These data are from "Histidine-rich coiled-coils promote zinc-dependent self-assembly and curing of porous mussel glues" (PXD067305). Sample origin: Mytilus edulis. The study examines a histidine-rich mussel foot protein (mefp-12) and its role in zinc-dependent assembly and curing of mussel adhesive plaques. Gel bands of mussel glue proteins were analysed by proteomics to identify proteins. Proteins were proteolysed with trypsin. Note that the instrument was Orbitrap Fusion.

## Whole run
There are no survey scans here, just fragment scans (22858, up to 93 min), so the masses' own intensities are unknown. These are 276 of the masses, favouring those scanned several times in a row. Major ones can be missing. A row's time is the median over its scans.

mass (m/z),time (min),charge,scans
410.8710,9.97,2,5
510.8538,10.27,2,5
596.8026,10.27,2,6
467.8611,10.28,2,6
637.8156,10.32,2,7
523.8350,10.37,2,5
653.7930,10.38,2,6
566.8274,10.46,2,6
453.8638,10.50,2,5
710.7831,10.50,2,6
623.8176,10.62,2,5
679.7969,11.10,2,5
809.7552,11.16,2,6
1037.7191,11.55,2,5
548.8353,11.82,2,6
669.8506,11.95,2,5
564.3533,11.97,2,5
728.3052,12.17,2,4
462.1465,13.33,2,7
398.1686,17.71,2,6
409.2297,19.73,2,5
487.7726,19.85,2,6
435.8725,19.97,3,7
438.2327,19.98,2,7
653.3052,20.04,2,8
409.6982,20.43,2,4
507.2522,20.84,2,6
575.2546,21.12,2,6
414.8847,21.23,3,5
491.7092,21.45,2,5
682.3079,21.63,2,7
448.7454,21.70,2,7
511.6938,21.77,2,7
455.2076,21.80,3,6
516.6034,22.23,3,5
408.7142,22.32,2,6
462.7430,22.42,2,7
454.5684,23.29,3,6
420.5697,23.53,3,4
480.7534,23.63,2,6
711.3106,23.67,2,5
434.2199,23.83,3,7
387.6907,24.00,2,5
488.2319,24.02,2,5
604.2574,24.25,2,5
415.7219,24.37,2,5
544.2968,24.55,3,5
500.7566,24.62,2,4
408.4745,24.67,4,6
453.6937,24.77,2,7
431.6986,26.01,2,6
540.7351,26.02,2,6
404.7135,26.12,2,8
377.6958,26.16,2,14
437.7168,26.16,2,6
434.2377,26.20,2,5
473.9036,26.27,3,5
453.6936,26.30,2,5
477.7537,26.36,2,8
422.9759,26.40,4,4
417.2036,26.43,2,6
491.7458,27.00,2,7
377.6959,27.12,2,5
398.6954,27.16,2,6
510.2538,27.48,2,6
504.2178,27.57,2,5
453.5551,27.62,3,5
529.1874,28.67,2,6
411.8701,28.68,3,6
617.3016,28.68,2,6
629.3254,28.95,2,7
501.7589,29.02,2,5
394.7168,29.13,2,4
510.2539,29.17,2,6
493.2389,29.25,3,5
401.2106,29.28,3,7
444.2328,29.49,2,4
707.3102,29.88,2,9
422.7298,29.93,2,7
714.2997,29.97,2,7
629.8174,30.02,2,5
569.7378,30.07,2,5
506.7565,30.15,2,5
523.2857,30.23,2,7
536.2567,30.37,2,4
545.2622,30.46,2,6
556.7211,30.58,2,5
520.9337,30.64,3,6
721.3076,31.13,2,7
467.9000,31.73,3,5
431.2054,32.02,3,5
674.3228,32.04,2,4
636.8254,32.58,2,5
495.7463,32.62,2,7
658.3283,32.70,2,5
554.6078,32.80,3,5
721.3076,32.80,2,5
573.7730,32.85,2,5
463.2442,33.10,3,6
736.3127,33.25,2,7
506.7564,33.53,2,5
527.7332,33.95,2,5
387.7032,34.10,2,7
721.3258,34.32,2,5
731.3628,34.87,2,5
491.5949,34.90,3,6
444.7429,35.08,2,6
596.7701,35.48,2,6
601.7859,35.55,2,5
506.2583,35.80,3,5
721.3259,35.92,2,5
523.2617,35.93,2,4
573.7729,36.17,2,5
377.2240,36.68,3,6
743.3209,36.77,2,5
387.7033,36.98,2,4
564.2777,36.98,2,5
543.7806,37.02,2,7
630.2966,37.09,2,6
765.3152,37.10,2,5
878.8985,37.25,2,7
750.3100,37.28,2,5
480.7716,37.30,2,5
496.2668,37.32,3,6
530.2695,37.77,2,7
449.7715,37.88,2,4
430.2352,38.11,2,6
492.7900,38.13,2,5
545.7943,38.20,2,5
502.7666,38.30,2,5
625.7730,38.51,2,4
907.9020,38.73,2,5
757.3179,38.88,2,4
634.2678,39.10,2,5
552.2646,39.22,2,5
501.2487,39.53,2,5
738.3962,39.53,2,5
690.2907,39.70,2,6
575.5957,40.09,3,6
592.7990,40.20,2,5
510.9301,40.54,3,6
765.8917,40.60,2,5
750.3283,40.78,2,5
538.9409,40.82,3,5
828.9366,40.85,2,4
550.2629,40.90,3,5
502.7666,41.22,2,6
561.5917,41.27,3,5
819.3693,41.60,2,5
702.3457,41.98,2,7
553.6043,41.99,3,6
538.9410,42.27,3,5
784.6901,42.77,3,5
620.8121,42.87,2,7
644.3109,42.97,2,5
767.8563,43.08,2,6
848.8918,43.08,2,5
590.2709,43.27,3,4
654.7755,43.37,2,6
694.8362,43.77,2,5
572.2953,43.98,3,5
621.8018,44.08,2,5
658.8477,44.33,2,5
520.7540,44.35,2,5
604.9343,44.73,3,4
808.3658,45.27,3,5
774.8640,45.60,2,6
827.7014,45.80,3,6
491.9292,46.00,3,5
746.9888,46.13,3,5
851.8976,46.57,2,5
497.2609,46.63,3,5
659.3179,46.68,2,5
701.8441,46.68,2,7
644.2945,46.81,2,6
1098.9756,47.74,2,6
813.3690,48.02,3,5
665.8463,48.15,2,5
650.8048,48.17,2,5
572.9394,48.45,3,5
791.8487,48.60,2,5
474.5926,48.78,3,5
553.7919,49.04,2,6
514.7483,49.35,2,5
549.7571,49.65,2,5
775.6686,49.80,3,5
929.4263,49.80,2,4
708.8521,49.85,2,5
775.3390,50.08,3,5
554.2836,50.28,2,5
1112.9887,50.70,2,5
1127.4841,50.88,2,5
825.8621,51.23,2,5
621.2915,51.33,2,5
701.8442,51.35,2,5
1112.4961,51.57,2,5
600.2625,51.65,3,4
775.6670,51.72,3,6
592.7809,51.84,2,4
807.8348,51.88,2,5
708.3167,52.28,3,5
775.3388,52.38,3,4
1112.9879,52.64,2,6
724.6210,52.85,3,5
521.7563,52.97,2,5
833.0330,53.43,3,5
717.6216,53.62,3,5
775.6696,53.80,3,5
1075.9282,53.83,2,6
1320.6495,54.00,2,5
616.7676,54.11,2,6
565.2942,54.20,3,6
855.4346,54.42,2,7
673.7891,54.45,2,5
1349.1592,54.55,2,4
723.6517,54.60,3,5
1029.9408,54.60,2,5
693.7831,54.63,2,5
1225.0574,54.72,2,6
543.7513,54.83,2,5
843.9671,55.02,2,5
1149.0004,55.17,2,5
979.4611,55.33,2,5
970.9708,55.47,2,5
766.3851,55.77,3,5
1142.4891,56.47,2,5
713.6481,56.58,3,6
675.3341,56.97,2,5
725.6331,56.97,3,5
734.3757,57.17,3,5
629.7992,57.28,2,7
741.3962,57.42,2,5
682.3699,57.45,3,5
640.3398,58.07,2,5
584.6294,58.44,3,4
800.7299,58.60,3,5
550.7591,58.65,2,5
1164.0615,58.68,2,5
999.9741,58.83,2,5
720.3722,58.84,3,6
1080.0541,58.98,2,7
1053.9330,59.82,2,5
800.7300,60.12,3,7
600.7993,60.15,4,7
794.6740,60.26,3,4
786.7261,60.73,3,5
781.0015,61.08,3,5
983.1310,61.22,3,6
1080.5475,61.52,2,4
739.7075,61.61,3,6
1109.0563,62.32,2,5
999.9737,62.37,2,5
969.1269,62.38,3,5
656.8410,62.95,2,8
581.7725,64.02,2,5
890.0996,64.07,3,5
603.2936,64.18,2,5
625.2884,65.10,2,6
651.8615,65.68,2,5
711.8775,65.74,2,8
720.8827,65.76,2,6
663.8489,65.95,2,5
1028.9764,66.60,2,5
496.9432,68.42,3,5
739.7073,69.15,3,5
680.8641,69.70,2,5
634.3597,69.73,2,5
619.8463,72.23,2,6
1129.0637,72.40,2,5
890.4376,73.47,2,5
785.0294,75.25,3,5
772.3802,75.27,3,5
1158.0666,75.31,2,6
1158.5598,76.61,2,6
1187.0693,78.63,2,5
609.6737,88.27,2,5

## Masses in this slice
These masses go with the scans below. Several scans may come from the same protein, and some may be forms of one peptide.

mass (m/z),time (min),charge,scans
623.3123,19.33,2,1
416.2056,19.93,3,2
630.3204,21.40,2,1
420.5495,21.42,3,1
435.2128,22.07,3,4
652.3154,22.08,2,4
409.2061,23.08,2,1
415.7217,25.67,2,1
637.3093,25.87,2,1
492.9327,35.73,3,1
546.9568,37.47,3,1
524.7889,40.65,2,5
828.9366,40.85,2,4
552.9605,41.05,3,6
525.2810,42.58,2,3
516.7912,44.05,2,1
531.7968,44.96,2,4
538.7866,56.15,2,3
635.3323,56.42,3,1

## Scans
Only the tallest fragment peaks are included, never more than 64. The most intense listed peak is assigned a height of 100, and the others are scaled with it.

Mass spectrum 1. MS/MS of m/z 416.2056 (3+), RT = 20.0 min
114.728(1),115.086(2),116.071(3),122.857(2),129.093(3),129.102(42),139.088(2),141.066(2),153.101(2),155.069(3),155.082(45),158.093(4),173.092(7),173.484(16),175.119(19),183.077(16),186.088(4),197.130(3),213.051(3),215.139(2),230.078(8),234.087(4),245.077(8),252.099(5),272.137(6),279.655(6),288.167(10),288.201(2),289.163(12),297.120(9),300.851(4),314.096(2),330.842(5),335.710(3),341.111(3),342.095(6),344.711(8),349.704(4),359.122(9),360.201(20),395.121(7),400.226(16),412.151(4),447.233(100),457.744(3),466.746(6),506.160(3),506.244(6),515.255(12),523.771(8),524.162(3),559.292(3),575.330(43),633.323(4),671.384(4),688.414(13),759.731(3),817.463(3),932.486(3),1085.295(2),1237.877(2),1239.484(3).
Assigned peaks:
y1	175.12
y2	289.16
y3	360.20
y4	447.23
y5	575.33
y5^2+	288.17
y6	688.41
y6^2+	344.71
y7	817.46
y8	932.49
y8^2+	466.75
y9^2+	523.77
y10^2+	559.29
y1-17	158.09
y2-17	272.14
y5-17^2+	279.66
y6-17	671.38
y7-18^2+	400.23
y8-18^2+	457.74
y9-17^2+	515.26
b2-18	183.08
b3-18	297.12
b4-18	412.15
a2	173.09
int AN	186.09
int NN(deam)	230.08
int N(deam)E	245.08
int NN(deam)E-18	341.11
int NN(deam)E	359.12
Candidate: EANN(deam)ELKSANR
Reliability: very strong
Source protein: Paramyosin (MEDL_24660, A0A8S3RM96)

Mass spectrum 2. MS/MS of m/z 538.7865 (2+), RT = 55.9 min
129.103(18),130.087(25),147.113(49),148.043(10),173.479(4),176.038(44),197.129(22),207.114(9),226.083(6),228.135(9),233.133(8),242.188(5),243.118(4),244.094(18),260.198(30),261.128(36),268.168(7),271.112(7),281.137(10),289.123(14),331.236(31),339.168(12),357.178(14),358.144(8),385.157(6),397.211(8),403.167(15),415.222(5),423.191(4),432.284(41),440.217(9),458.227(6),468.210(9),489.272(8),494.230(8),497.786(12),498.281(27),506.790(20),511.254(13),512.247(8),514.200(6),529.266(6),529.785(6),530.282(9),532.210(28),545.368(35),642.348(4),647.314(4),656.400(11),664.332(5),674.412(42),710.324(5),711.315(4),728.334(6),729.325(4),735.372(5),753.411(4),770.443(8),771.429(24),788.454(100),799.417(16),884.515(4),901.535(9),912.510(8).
Assigned peaks:
y1	147.11
y2	260.20
y3	331.24
y4	432.28
y5	545.37
y6	674.41
y7	788.45
y8	901.54
b1	176.04
b2	289.12
b3	403.17
b4	532.21
y1-18	129.10
y1-17	130.09
y2-18	242.19
y6-18	656.40
y7-18	770.44
y7-17	771.43
y8-17	884.52
b2-18	271.11
b3-64	339.17
b3-18	385.16
b4-64	468.21
b4-18	514.20
b6-18	728.33
a1	148.04
a2	261.13
precursor-64^2+	506.79
precursor-18^2+	529.79
int NE-18	226.08
int IN	228.14
int NE	244.09
int INE	357.18
int ELTA	415.22
int NELT	458.23
Candidate: (fo)-M(ox)INELTALK
Reliability: strong
Source protein: Paramyosin (MEDL_24660, A0A8S3RM96)

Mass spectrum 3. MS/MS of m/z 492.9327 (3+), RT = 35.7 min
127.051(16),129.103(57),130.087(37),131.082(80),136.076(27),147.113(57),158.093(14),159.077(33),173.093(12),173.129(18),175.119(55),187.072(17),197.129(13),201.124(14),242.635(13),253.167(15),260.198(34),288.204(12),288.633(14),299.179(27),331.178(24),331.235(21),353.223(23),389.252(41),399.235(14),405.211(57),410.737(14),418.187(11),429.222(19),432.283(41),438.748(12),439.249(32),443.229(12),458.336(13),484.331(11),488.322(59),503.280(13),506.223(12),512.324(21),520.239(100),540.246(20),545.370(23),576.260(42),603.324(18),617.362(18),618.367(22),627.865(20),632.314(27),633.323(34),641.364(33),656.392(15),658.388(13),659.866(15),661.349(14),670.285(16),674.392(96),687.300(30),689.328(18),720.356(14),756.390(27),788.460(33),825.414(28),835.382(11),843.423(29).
Compared with scan 2, this peptide measures about 400.22 Da heavier. The peaks in common include scan 2's y1, y2, y3, y4, y5 and y7. Shifted by that mass: scan 2's b1 to 576.26 (b5 here).
Assigned peaks:
y1	147.11
y2	260.20
y3	331.24
y4	432.28
y5	545.37
y7	788.46
y11^2+	659.87
b2	159.08
b4	429.22
b5	576.26
b5^2+	288.63
y1-18	129.10
y1-17	130.09
y6-18	656.39
y11-64^2+	627.87
a2	131.08
int NRM(ox)	418.19
Candidate: SANRM(ox)INELTALK
Reliability: very strong
Source protein: Paramyosin (MEDL_24660, A0A8S3RM96)

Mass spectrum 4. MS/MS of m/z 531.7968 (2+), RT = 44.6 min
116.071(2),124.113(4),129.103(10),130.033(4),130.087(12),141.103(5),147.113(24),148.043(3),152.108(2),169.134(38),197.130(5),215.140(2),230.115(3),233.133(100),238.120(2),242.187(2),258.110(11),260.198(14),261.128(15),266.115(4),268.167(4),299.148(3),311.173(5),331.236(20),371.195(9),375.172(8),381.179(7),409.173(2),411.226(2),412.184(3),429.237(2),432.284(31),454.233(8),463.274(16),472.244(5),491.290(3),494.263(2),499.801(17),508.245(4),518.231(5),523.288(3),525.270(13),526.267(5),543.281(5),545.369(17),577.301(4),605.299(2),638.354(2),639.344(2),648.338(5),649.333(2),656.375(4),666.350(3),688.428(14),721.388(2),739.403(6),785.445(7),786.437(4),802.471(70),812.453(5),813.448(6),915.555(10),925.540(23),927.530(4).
Against scan 2, the neutral mass is about 13.98 Da lighter. The peaks in common include that scan's y1, y2, y3, y4 and y5. Moved by the same mass: that scan's b4 to 518.23.
Assigned peaks:
y1	147.11
y2	260.20
y3	331.24
y4	432.28
y5	545.37
y6	688.43
y7	802.47
y8	915.56
b2	261.13
b3	375.17
b4	518.23
y1-18	129.10
y1-17	130.09
y2-18	242.19
y7-17	785.45
b2-64	197.13
b3-64	311.17
b4-64	454.23
b7-64	739.40
a2	233.13
precursor-64^2+	499.80
precursor-17^2+	523.29
int LT	215.14
int NE(me)-28	230.12
int NE(me)	258.11
int INE(me)	371.20
int E(me)LTA	429.24
int NE(me)LT	472.24
Candidate: M(ox)INE(me)LTALK
Reliability: strong
Source protein: Paramyosin (MEDL_24660, A0A8S3RM96)

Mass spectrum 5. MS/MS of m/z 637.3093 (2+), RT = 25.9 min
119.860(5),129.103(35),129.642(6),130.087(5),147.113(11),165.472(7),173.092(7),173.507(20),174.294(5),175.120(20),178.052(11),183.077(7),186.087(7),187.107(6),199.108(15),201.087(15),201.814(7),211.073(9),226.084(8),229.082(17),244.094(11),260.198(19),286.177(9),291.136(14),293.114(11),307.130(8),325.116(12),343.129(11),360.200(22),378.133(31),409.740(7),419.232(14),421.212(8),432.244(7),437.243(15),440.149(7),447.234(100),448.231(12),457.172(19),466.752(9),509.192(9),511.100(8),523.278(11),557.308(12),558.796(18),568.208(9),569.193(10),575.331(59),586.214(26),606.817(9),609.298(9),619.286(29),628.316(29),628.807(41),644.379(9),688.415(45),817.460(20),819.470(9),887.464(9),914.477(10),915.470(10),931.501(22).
Relative to scan 1, this peptide measures about 27.01 Da heavier. Recurring here: that scan's y1, y3, y4, y5, y6 and y7.
Assigned peaks:
y1	175.12
y3	360.20
y4	447.23
y5	575.33
y6	688.42
y7	817.46
y8	931.50
y9^2+	523.28
y10^2+	558.80
b2	229.08
b3	343.13
b4	457.17
b5	586.21
y8-17	914.48
b2-18	211.07
b3-18	325.12
b4-17	440.15
b5-18	568.21
b5-17	569.19
a2	201.09
precursor-18^2+	628.32
precursor-17^2+	628.81
int AN	186.09
int NE-18	226.08
int NE	244.09
Candidate: (fo)-EANNELKSANR
Reliability: strong
Source protein: Paramyosin (MEDL_24660, A0A8S3RM96)

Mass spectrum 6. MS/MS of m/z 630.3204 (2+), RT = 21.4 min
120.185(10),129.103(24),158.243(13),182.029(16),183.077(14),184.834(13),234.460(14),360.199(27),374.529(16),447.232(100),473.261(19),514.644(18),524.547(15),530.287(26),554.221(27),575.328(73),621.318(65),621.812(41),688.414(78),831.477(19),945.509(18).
Against scan 1, this peptide measures about 13.03 Da heavier. The peaks in common include that scan's y3, y4, y5 and y6. Shifted by that mass, divided by the ion's charge: scan 1's y8 to 945.51, y8^2+ to 473.26, y9^2+ to 530.29.
Assigned peaks:
y3	360.20
y4	447.23
y5	575.33
y6	688.41
y7	831.48
y8	945.51
y8^2+	473.26
y9^2+	530.29
b2-18	183.08
b5-18	554.22
precursor-18^2+	621.32
precursor-17^2+	621.81
Candidate: EANNE(me)LKSANR
Reliability: strong
Source protein: Paramyosin (MEDL_24660, A0A8S3RM96)

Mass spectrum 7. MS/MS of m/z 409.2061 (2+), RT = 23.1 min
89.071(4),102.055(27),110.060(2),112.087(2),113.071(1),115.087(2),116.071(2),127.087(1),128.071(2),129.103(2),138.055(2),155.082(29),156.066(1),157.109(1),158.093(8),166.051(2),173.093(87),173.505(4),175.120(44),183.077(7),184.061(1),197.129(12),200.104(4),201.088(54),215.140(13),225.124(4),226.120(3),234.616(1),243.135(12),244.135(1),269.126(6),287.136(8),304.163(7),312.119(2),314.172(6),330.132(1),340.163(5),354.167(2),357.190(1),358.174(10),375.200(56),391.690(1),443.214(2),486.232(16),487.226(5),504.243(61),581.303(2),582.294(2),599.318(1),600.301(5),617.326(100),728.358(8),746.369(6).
Assigned peaks:
y1	175.12
y2	304.16
y3	375.20
y4	504.24
y5	617.33
y6	746.37
b2	201.09
b3	314.17
b4	443.21
y1-18	157.11
y1-17	158.09
y2-17	287.14
y3-18	357.19
y3-17	358.17
y4-18	486.23
y5-18	599.32
y5-17	600.30
y6-18	728.36
b2-18	183.08
b2-17	184.06
a2	173.09
int Q(deam)L-28	215.14
int Q(deam)L	243.14
int EAE-18	312.12
int EAE	330.13
imm. E	102.06
imm. R-17	112.09
Candidate: AQ(deam)LEAER
Reliability: very strong
Source protein: Paramyosin (MEDL_24660, A0A8S3RM96)

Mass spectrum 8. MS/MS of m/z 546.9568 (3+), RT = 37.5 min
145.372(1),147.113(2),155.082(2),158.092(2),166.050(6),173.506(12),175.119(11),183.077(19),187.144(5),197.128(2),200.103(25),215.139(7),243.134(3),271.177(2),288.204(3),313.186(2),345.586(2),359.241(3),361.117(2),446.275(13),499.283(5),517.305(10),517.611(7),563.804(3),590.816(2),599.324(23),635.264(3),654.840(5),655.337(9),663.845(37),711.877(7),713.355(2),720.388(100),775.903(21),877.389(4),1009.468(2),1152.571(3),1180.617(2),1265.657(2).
Assigned peaks:
y1	175.12
y2	288.20
y3	359.24
y4	446.28
y5	517.31
y9^2+	499.28
y10^2+	563.80
y11^2+	599.32
y12^2+	663.85
y13^2+	720.39
b2	200.10
b3	313.19
b9	1009.47
y1-17	158.09
y2-17	271.18
y11-17	1180.62
y11-17^2+	590.82
y12-18^2+	654.84
y12-17^2+	655.34
y13-17^2+	711.88
y14-17^2+	775.90
b2-17	183.08
int LE-28	215.14
int LE	243.13
Candidate: AQLEAERD(-h2o)NLASALR
Reliability: strong
Source protein: Paramyosin (MEDL_24660, A0A8S3RM96)

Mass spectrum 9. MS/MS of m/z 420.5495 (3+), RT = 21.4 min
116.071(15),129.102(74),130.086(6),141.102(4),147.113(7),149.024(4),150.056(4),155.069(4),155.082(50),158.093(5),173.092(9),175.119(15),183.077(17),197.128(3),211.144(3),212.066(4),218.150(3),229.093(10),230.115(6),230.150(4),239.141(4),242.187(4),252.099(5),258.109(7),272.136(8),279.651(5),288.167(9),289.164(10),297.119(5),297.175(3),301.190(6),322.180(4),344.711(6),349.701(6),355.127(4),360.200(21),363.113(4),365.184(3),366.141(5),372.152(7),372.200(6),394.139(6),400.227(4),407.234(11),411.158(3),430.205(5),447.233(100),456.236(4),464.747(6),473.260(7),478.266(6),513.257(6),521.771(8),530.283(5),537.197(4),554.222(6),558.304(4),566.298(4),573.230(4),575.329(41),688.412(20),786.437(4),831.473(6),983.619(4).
Same neutral mass as scan 6, at another charge and at about the same time. Recurring here: that scan's y3, y4, y5, y6, y7, y8^2+ and y9^2+.
Assigned peaks:
y1	175.12
y2	289.16
y3	360.20
y4	447.23
y5	575.33
y5^2+	288.17
y6	688.41
y6^2+	344.71
y7	831.47
y8^2+	473.26
y9^2+	530.28
y1-17	158.09
y2-17	272.14
y4-17	430.21
y5-17	558.30
y5-17^2+	279.65
y7-18^2+	407.23
y8-17^2+	464.75
y9-17^2+	521.77
b2-18	183.08
b3-18	297.12
b5-18	554.22
a2	173.09
int NN	229.09
int NE(me)-28	230.12
int LK	242.19
int NE(me)	258.11
int NNE(me)	372.15
Candidate: EANNE(me)LKSANR
Reliability: strong
Source protein: Paramyosin (MEDL_24660, A0A8S3RM96)

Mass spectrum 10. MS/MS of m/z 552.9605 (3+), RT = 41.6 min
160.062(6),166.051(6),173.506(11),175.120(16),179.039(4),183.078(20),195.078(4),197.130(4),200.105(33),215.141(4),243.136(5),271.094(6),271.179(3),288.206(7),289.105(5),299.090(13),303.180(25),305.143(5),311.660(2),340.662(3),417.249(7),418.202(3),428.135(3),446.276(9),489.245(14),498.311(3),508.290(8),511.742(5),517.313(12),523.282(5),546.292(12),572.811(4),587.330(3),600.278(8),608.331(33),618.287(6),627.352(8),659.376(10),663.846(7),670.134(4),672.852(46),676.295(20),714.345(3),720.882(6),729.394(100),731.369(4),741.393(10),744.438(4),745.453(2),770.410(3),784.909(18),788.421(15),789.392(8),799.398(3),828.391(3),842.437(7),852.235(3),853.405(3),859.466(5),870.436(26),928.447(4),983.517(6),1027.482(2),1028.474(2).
Compared with scan 8, the neutral mass is about 18.01 Da heavier. The peaks in common include scan 8's b2, y1, y2, y4 and y5. Shifted by that mass, divided by the ion's charge: that scan's b9 to 1027.48, y9^2+ to 508.29, y10^2+ to 572.81, y11^2+ to 608.33, y12^2+ to 672.85.
Assigned peaks:
y1	175.12
y2	288.21
y4	446.28
y5	517.31
y7	744.44
y8	859.47
y9^2+	508.29
y10^2+	572.81
y11^2+	608.33
y12^2+	672.85
y13^2+	729.39
b2	200.11
b9	1027.48
y2-17	271.18
y8-17	842.44
y12-18^2+	663.85
y13-17^2+	720.88
y14-17^2+	784.91
b2-17	183.08
int LE-28	215.14
int LE	243.14
Candidate: AQLEAERDNLASALR
Reliability: very strong
Source protein: Paramyosin (MEDL_24660, A0A8S3RM96)

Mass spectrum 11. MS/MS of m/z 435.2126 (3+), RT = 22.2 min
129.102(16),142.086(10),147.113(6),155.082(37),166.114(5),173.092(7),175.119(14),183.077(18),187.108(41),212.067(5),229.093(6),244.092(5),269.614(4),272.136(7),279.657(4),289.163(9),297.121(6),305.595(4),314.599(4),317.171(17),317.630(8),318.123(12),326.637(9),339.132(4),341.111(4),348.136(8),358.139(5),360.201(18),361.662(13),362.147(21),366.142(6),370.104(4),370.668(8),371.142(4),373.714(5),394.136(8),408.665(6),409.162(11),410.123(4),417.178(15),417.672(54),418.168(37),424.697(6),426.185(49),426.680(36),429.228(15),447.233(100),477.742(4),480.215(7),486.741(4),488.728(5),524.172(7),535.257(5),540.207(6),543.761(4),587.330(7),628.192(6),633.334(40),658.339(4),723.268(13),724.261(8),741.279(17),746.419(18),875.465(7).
Against scan 5, the neutral mass is about 30.01 Da heavier. Shared peaks include scan 5's y1, y3 and y4.
Assigned peaks:
y1	175.12
y2	289.16
y3	360.20
y4	447.23
y5	633.33
y5^2+	317.17
y6	746.42
y6^2+	373.71
y7	875.47
y2-17	272.14
y8-17^2+	486.74
y9-17^2+	543.76
b2-18	183.08
b3-18	297.12
b5-18	540.21
a2	173.09
int NNE	358.14
Candidate: EANNELK(cm)SANR
Reliability: moderate
Source protein: Paramyosin (MEDL_24660, A0A8S3RM96), if the peptide is right

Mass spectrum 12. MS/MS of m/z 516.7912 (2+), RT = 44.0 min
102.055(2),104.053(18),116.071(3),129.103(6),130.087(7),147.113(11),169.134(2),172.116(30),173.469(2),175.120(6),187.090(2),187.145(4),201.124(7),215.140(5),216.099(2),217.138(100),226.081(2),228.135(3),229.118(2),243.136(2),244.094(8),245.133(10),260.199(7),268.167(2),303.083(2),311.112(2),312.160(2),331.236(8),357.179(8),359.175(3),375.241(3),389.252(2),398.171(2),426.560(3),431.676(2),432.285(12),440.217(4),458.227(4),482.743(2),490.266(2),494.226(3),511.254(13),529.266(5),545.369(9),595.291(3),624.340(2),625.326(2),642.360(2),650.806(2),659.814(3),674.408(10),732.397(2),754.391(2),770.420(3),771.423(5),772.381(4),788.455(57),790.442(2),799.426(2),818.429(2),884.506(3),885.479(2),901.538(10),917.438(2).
Compared with scan 4, the neutral mass is about 30.01 Da lighter. Shared peaks include scan 4's y1, y2, y3, y4 and y5.
Assigned peaks:
y1	147.11
y2	260.20
y3	331.24
y4	432.29
y5	545.37
y6	674.41
y7	788.46
y8	901.54
b2	245.13
b3	359.18
y1-18	129.10
y1-17	130.09
y7-17	771.42
y8-17	884.51
a2	217.14
int LT-28	187.15
int LT	215.14
int NE-28	216.10
int IN	228.14
int EL	243.14
int NE	244.09
int INE	357.18
int NELT	458.23
imm. E	102.06
imm. M	104.05
Candidate: MINELTALK
Reliability: very strong
Source protein: Paramyosin (MEDL_24660, A0A8S3RM96)

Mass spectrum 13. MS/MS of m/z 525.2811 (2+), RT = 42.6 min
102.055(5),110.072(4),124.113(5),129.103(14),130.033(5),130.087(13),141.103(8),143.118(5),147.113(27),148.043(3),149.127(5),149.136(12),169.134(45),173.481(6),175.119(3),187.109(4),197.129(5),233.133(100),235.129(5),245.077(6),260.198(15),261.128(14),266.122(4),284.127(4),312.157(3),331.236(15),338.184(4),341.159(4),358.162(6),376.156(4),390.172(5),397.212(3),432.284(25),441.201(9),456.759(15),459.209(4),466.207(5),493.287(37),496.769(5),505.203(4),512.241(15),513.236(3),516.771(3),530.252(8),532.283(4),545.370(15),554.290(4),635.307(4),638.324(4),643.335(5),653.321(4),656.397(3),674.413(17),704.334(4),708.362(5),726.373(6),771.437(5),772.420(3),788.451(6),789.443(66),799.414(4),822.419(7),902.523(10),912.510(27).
Against scan 4, the neutral mass is about 13.03 Da lighter. Recurring here: that scan's b2, y1, y2, y3, y4 and y5. Shifted by that mass: scan 4's b4 to 505.20, y7 to 789.44, y8 to 902.52.
Assigned peaks:
y1	147.11
y2	260.20
y3	331.24
y4	432.28
y5	545.37
y6	674.41
y7	789.44
y8	902.52
b2	261.13
b3	376.16
b4	505.20
y1-18	129.10
y1-17	130.09
y6-18	656.40
y7-18	771.44
y7-17	772.42
b2-64	197.13
b3-64	312.16
b4-64	441.20
b5-64	554.29
b7-64	726.37
a2	233.13
precursor-64^2+	493.29
precursor-17^2+	516.77
int N(deam)E	245.08
int IN(deam)E	358.16
int N(deam)ELT	459.21
imm. E	102.06
Candidate: M(ox)IN(deam)ELTALK
Reliability: very strong
Source protein: Paramyosin (MEDL_24660, A0A8S3RM96)

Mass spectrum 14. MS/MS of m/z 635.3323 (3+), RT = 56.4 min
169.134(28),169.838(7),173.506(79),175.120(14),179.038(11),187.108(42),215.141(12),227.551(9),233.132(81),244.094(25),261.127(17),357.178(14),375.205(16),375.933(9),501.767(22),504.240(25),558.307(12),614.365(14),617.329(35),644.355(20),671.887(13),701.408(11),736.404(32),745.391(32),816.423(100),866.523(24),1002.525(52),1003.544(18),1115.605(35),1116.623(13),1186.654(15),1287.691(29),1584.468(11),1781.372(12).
Relative to scan 7, this peptide measures about 1086.58 Da heavier. Shared peaks include that scan's y1, y3, y4 and y5.
Assigned peaks:
y1	175.12
y3	375.21
y4	504.24
y5	617.33
y6	745.39
y7	816.42
y8	1002.53
y8^2+	501.77
y9	1115.61
y9^2+	558.31
y10	1186.65
y11	1287.69
y11^2+	644.36
b2	261.13
a2	233.13
int LT	215.14
int NE	244.09
int INE	357.18
Candidate: M(ox)INELTALK(cm)AQLEAER
Reliability: moderate
Source protein: Paramyosin (MEDL_24660, A0A8S3RM96), if the peptide is right

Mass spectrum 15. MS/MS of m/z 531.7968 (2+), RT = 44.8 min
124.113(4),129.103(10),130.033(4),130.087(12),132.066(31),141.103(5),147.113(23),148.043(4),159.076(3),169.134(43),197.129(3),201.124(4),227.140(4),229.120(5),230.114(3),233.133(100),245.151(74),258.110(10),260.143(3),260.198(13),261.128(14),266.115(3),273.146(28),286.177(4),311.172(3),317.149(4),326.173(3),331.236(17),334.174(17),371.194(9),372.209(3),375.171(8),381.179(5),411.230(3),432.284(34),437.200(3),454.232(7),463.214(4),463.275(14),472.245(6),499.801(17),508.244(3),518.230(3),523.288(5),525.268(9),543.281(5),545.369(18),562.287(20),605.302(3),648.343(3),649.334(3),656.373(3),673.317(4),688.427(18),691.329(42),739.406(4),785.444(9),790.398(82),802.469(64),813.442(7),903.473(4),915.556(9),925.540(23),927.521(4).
Same precursor as scan 4 and at about the same time. Shared peaks include that scan's y1, y2, y3, y4, y5, y6, y7 and y8.
Assigned peaks:
y1	147.11
y2	260.20
y3	331.24
y4	432.28
y5	545.37
y6	688.43
y7	802.47
y8	915.56
b2	261.13
b3	375.17
b4	518.23
y1-18	129.10
y1-17	130.09
y7-17	785.44
b2-64	197.13
b3-64	311.17
b4-64	454.23
b7-64	739.41
a2	233.13
precursor-64^2+	499.80
precursor-17^2+	523.29
int LTA	286.18
int INE(me)	371.19
int NE(me)LT	472.25
Candidate: M(ox)INE(me)LTALK
Reliability: strong
Source protein: Paramyosin (MEDL_24660, A0A8S3RM96)

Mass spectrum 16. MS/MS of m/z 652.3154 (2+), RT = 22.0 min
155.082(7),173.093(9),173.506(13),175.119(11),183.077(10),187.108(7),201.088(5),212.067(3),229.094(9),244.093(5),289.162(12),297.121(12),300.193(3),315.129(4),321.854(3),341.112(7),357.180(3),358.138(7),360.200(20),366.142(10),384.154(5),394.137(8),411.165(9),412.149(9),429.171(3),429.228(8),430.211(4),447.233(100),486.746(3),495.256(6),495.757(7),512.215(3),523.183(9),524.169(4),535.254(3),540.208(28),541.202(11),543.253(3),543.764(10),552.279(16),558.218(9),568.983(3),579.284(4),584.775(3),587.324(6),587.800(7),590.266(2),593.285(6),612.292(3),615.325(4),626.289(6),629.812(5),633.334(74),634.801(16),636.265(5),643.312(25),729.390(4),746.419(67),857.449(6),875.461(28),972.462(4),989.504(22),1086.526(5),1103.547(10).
Compared with scan 5, this peptide measures about 30.01 Da heavier. Shared peaks include scan 5's y1, y3 and y4.
Assigned peaks:
y1	175.12
y2	289.16
y3	360.20
y4	447.23
y5	633.33
y6	746.42
y7	875.46
y8	989.50
y8^2+	495.26
y9	1103.55
y9^2+	552.28
y10^2+	587.80
b2	201.09
b3	315.13
b4	429.17
b5	558.22
y4-17	430.21
y5-18	615.33
y6-17	729.39
y7-18	857.45
y8-17^2+	486.75
y9-17	1086.53
y9-17^2+	543.76
y10-17^2+	579.28
b2-18	183.08
b3-18	297.12
b4-18	411.17
b4-17	412.15
b5-18	540.21
a2	173.09
precursor-18^2+	643.31
int NN	229.09
int NE	244.09
int LK(cm)	300.19
int NEL	357.18
int NNE	358.14
y8^2+ M+1	495.76
Candidate: EANNELK(cm)SANR
Reliability: moderate
Source protein: Paramyosin (MEDL_24660, A0A8S3RM96), if the peptide is right

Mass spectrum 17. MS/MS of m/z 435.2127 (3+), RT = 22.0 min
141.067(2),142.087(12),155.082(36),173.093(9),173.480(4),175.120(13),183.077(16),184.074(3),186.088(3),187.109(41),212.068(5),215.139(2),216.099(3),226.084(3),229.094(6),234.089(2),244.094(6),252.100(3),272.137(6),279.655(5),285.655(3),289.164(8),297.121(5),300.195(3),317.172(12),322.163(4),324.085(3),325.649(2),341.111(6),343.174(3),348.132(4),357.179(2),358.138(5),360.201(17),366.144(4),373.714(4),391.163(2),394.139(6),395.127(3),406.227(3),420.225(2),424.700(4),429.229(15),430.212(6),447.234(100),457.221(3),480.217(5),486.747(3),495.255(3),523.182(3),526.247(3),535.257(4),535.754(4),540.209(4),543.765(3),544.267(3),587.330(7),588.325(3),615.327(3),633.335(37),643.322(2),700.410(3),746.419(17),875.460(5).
Compared with scan 5, this peptide measures about 30.01 Da heavier. The peaks in common include that scan's y1, y3 and y4.
Assigned peaks:
y1	175.12
y2	289.16
y3	360.20
y4	447.23
y5	633.34
y5^2+	317.17
y6	746.42
y6^2+	373.71
y7	875.46
y8^2+	495.26
y2-17	272.14
y3-17	343.17
y5-18	615.33
y7-18^2+	429.23
y8-17^2+	486.75
y9-17^2+	543.77
b2-18	183.08
b3-18	297.12
b5-18	540.21
a2	173.09
int AN	186.09
int NE-28	216.10
int NE-18	226.08
int NN	229.09
int NE	244.09
int LK(cm)	300.20
int NEL	357.18
int NNE	358.14
y9-17^2+ M+1	544.27
Candidate: EANNELK(cm)SANR
Reliability: moderate
Source protein: Paramyosin (MEDL_24660, A0A8S3RM96), if the peptide is right

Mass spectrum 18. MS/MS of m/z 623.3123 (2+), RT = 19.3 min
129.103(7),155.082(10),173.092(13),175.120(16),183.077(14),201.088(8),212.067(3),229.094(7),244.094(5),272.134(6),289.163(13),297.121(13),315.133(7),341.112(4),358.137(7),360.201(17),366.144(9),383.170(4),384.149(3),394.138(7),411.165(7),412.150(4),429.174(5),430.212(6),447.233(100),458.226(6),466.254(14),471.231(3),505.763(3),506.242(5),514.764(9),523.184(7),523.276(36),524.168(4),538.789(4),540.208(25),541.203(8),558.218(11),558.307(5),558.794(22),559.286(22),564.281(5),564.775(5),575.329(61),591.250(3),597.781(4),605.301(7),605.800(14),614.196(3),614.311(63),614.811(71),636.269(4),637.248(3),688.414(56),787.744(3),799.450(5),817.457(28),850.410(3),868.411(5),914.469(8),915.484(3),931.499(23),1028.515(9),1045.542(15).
Against scan 1, this peptide measures about 0.98 Da lighter. The peaks in common include that scan's y1, y2, y3, y4, y5, y6 and y7. Moved by the same mass, divided by the ion's charge: scan 1's y8 to 931.50, y8^2+ to 466.25, y9^2+ to 523.28, y10^2+ to 558.79.
Assigned peaks:
y1	175.12
y2	289.16
y3	360.20
y4	447.23
y5	575.33
y6	688.41
y7	817.46
y8	931.50
y8^2+	466.25
y9	1045.54
y9^2+	523.28
y10^2+	558.79
b2	201.09
b3	315.13
b4	429.17
b5	558.22
y2-17	272.13
y5-17	558.31
y7-18	799.45
y8-17	914.47
y9-17	1028.52
y9-17^2+	514.76
b2-18	183.08
b3-18	297.12
b4-18	411.17
b4-17	412.15
b5-18	540.21
a2	173.09
precursor-18^2+	614.31
int NN	229.09
int NE	244.09
int NNE	358.14
precursor-18^2+ M+1	614.81
Candidate: EANNELKSANR
Reliability: very strong
Source protein: Paramyosin (MEDL_24660, A0A8S3RM96)

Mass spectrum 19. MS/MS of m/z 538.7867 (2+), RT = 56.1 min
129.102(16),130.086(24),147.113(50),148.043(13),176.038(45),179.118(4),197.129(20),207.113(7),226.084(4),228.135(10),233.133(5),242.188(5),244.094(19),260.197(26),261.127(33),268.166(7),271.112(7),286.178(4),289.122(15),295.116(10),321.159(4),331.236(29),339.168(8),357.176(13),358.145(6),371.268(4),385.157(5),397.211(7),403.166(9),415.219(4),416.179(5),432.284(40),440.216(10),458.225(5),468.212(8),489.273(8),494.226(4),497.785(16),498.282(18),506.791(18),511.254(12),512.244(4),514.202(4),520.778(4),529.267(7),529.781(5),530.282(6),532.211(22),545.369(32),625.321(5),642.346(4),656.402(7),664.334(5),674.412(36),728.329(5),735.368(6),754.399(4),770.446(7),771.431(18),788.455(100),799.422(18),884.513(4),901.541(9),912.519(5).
Same precursor as scan 2 and at about the same time. The peaks in common include that scan's y1, y2, y3, y4, y5, y6, y7 and y8.
Assigned peaks:
y1	147.11
y2	260.20
y3	331.24
y4	432.28
y5	545.37
y6	674.41
y7	788.46
y8	901.54
b1	176.04
b2	289.12
b3	403.17
b4	532.21
y1-18	129.10
y1-17	130.09
y2-18	242.19
y6-18	656.40
y7-18	770.45
y7-17	771.43
y8-17	884.51
b2-18	271.11
b3-64	339.17
b3-18	385.16
b4-64	468.21
b4-18	514.20
b6-18	728.33
a1	148.04
a2	261.13
precursor-64^2+	506.79
precursor-18^2+	529.78
int NE-18	226.08
int IN	228.14
int NE	244.09
int LTA-18	268.17
int LTA	286.18
int INE	357.18
int ELTA	415.22
int NELT	458.23
precursor-18^2+ M+1	530.28
Candidate: (fo)-M(ox)INELTALK
Reliability: strong
Source protein: Paramyosin (MEDL_24660, A0A8S3RM96)

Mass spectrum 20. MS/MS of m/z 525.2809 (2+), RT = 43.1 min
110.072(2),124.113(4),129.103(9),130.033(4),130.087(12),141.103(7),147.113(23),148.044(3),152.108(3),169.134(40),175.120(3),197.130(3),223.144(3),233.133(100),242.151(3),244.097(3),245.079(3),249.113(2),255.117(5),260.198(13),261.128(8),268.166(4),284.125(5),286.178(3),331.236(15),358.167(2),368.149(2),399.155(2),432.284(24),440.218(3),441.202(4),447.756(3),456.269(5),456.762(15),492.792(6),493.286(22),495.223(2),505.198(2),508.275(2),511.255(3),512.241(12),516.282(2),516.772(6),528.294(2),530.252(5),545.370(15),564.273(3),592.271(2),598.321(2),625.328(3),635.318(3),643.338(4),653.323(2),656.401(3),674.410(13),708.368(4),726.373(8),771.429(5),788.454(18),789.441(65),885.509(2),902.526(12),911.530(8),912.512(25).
Same precursor as scan 13. Recurring here: scan 13's y1, y2, y3, y4, y5, y6, y7 and y8.
Assigned peaks:
y1	147.11
y2	260.20
y3	331.24
y4	432.28
y5	545.37
y6	674.41
y7	789.44
y8	902.53
b2	261.13
b4	505.20
y1-18	129.10
y1-17	130.09
y6-18	656.40
y7-18	771.43
b2-64	197.13
b4-64	441.20
b7-64	726.37
a2	233.13
precursor-64^2+	493.29
precursor-18^2+	516.28
precursor-17^2+	516.77
int N(deam)E	245.08
int LTA-18	268.17
int LTA	286.18
Candidate: M(ox)IN(deam)ELTALK
Reliability: very strong
Source protein: Paramyosin (MEDL_24660, A0A8S3RM96)

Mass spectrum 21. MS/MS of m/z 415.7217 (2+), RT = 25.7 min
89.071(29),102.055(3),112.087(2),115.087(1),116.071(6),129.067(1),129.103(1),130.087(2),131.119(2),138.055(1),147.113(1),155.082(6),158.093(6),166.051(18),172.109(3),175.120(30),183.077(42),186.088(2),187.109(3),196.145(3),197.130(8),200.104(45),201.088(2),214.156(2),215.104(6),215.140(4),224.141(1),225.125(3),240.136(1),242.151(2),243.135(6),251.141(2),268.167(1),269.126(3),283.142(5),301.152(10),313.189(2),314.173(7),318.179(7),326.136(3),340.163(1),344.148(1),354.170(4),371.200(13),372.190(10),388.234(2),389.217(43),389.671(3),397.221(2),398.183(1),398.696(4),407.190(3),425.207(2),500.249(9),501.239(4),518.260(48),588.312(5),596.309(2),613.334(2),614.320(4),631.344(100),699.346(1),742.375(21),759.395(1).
Against scan 8, this peptide measures about 808.42 Da lighter. Recurring here: scan 8's b2, b3 and y1.
Assigned peaks:
y1	175.12
y2	318.18
y3	389.22
y4	518.26
y5	631.34
b2	200.10
b3	313.19
y1-17	158.09
y2-17	301.15
y3-17	372.19
y4-18	500.25
y5-18	613.33
y5-17	614.32
y6-17	742.38
b2-17	183.08
b4-17	425.21
a2	172.11
int AE(me)-28	187.11
int EA	201.09
int QL-28	214.16
int AE(me)	215.10
int LE-28	215.14
int LE-18	225.13
int QL	242.15
int LE	243.14
int LEA	314.17
int EAE(me)-18	326.14
int EAE(me)	344.15
imm. E	102.06
imm. R-17	112.09
Candidate: AQLEAE(me)R
Reliability: strong
Source protein: Paramyosin (MEDL_24660, A0A8S3RM96)

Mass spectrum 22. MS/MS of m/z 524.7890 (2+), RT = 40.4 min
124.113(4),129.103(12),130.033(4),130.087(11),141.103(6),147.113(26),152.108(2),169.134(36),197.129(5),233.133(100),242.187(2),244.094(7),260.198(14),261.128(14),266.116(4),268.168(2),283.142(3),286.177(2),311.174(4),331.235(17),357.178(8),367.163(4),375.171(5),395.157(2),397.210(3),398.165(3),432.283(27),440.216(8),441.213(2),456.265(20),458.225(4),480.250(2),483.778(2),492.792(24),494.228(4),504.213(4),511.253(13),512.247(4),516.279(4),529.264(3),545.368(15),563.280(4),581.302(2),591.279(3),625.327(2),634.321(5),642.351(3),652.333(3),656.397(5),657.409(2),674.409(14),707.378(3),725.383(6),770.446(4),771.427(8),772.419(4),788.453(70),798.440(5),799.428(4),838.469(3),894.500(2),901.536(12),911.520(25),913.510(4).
Relative to scan 20, the neutral mass is about 0.98 Da lighter. Recurring here: scan 20's b2, y1, y2, y3, y4, y5 and y6. Moved by the same mass: scan 20's b4 to 504.21, y7 to 788.45, y8 to 901.54.
Assigned peaks:
y1	147.11
y2	260.20
y3	331.24
y4	432.28
y5	545.37
y6	674.41
y7	788.45
y8	901.54
b2	261.13
b3	375.17
b4	504.21
y1-18	129.10
y1-17	130.09
y2-18	242.19
y6-18	656.40
y7-18	770.45
y7-17	771.43
b2-64	197.13
b3-64	311.17
b4-64	440.22
b7-64	725.38
b8-64	838.47
a2	233.13
precursor-64^2+	492.79
precursor-17^2+	516.28
int NE	244.09
int LTA-18	268.17
int LTA	286.18
int INE	357.18
int NELT	458.23
Candidate: M(ox)INELTALK
Reliability: very strong
Source protein: Paramyosin (MEDL_24660, A0A8S3RM96)

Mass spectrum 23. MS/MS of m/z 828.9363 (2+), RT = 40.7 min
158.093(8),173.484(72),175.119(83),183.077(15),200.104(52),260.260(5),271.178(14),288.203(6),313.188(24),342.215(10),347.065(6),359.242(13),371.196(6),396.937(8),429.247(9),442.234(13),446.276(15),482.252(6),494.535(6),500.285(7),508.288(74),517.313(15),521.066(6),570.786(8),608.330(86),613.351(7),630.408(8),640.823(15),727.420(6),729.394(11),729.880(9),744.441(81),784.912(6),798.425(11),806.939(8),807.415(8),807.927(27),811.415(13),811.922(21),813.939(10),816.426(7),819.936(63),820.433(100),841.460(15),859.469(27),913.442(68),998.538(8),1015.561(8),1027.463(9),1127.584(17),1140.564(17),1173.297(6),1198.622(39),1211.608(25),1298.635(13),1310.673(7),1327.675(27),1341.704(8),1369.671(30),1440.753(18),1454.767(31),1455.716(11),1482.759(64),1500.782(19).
Same neutral mass as scan 10, at another charge. Recurring here: scan 10's y2, y4, y5, y7, y8, y9^2+, y11^2+ and y13^2+.
Assigned peaks:
y1	175.12
y2	288.20
y3	359.24
y4	446.28
y5	517.31
y7	744.44
y8	859.47
y9	1015.56
y9^2+	508.29
y11^2+	608.33
y13^2+	729.39
b2	200.10
b3	313.19
b4	442.23
b7	798.43
b8	913.44
b10	1140.56
b10^2+	570.79
b11	1211.61
b12	1298.64
b13	1369.67
b14	1482.76
y1-17	158.09
y2-17	271.18
y3-17	342.22
y4-17	429.25
y5-17	500.29
y7-17	727.42
y8-18	841.46
y9-17	998.54
y10-17	1127.58
y11-17	1198.62
y12-17	1327.68
y13-17	1440.75
y14-17^2+	784.91
b2-17	183.08
b12-18^2+	640.82
a14	1454.77
precursor-18^2+	819.94
precursor-17^2+	820.43
int QLE	371.20
Candidate: AQLEAERDNLASALR
Reliability: very strong
Source protein: Paramyosin (MEDL_24660, A0A8S3RM96)

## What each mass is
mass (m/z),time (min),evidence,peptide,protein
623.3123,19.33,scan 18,EANNELKSANR,Paramyosin (A0A8S3RM96)
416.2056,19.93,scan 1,EANN(deam)ELKSANR,Paramyosin (A0A8S3RM96)
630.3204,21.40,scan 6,EANNE(me)LKSANR,Paramyosin (A0A8S3RM96)
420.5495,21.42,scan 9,EANNE(me)LKSANR,Paramyosin (A0A8S3RM96)
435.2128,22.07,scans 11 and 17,EANNELK(cm)SANR (uncertain),"Paramyosin (A0A8S3RM96), if the peptide is right"
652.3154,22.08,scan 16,EANNELK(cm)SANR (uncertain),"Paramyosin (A0A8S3RM96), if the peptide is right"
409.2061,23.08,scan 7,AQ(deam)LEAER,Paramyosin (A0A8S3RM96)
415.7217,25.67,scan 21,AQLEAE(me)R,Paramyosin (A0A8S3RM96)
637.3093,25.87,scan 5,(fo)-EANNELKSANR,Paramyosin (A0A8S3RM96)
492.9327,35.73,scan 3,SANRM(ox)INELTALK,Paramyosin (A0A8S3RM96)
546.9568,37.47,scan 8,AQLEAERD(-h2o)NLASALR,Paramyosin (A0A8S3RM96)
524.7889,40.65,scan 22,M(ox)INELTALK,Paramyosin (A0A8S3RM96)
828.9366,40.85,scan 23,AQLEAERDNLASALR,Paramyosin (A0A8S3RM96)
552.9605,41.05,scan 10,AQLEAERDNLASALR,Paramyosin (A0A8S3RM96)
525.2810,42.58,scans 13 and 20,M(ox)IN(deam)ELTALK,Paramyosin (A0A8S3RM96)
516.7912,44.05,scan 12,MINELTALK,Paramyosin (A0A8S3RM96)
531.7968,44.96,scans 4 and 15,M(ox)INE(me)LTALK,Paramyosin (A0A8S3RM96)
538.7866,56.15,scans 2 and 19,(fo)-M(ox)INELTALK,Paramyosin (A0A8S3RM96)
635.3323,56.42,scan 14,M(ox)INELTALK(cm)AQLEAER (uncertain),"Paramyosin (A0A8S3RM96), if the peptide is right"

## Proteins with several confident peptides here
- Scans 1, 2, 3, 4, 5, 6, 7, 8, 9, 10, 12, 13, 15, 18, 19, 20, 21, 22 and 23: 5 peptides of Paramyosin (MEDL_24660, A0A8S3RM96). These scans cover residues 437-471 of its 869 residues. Scans 11, 14, 16 and 17 may belong here too.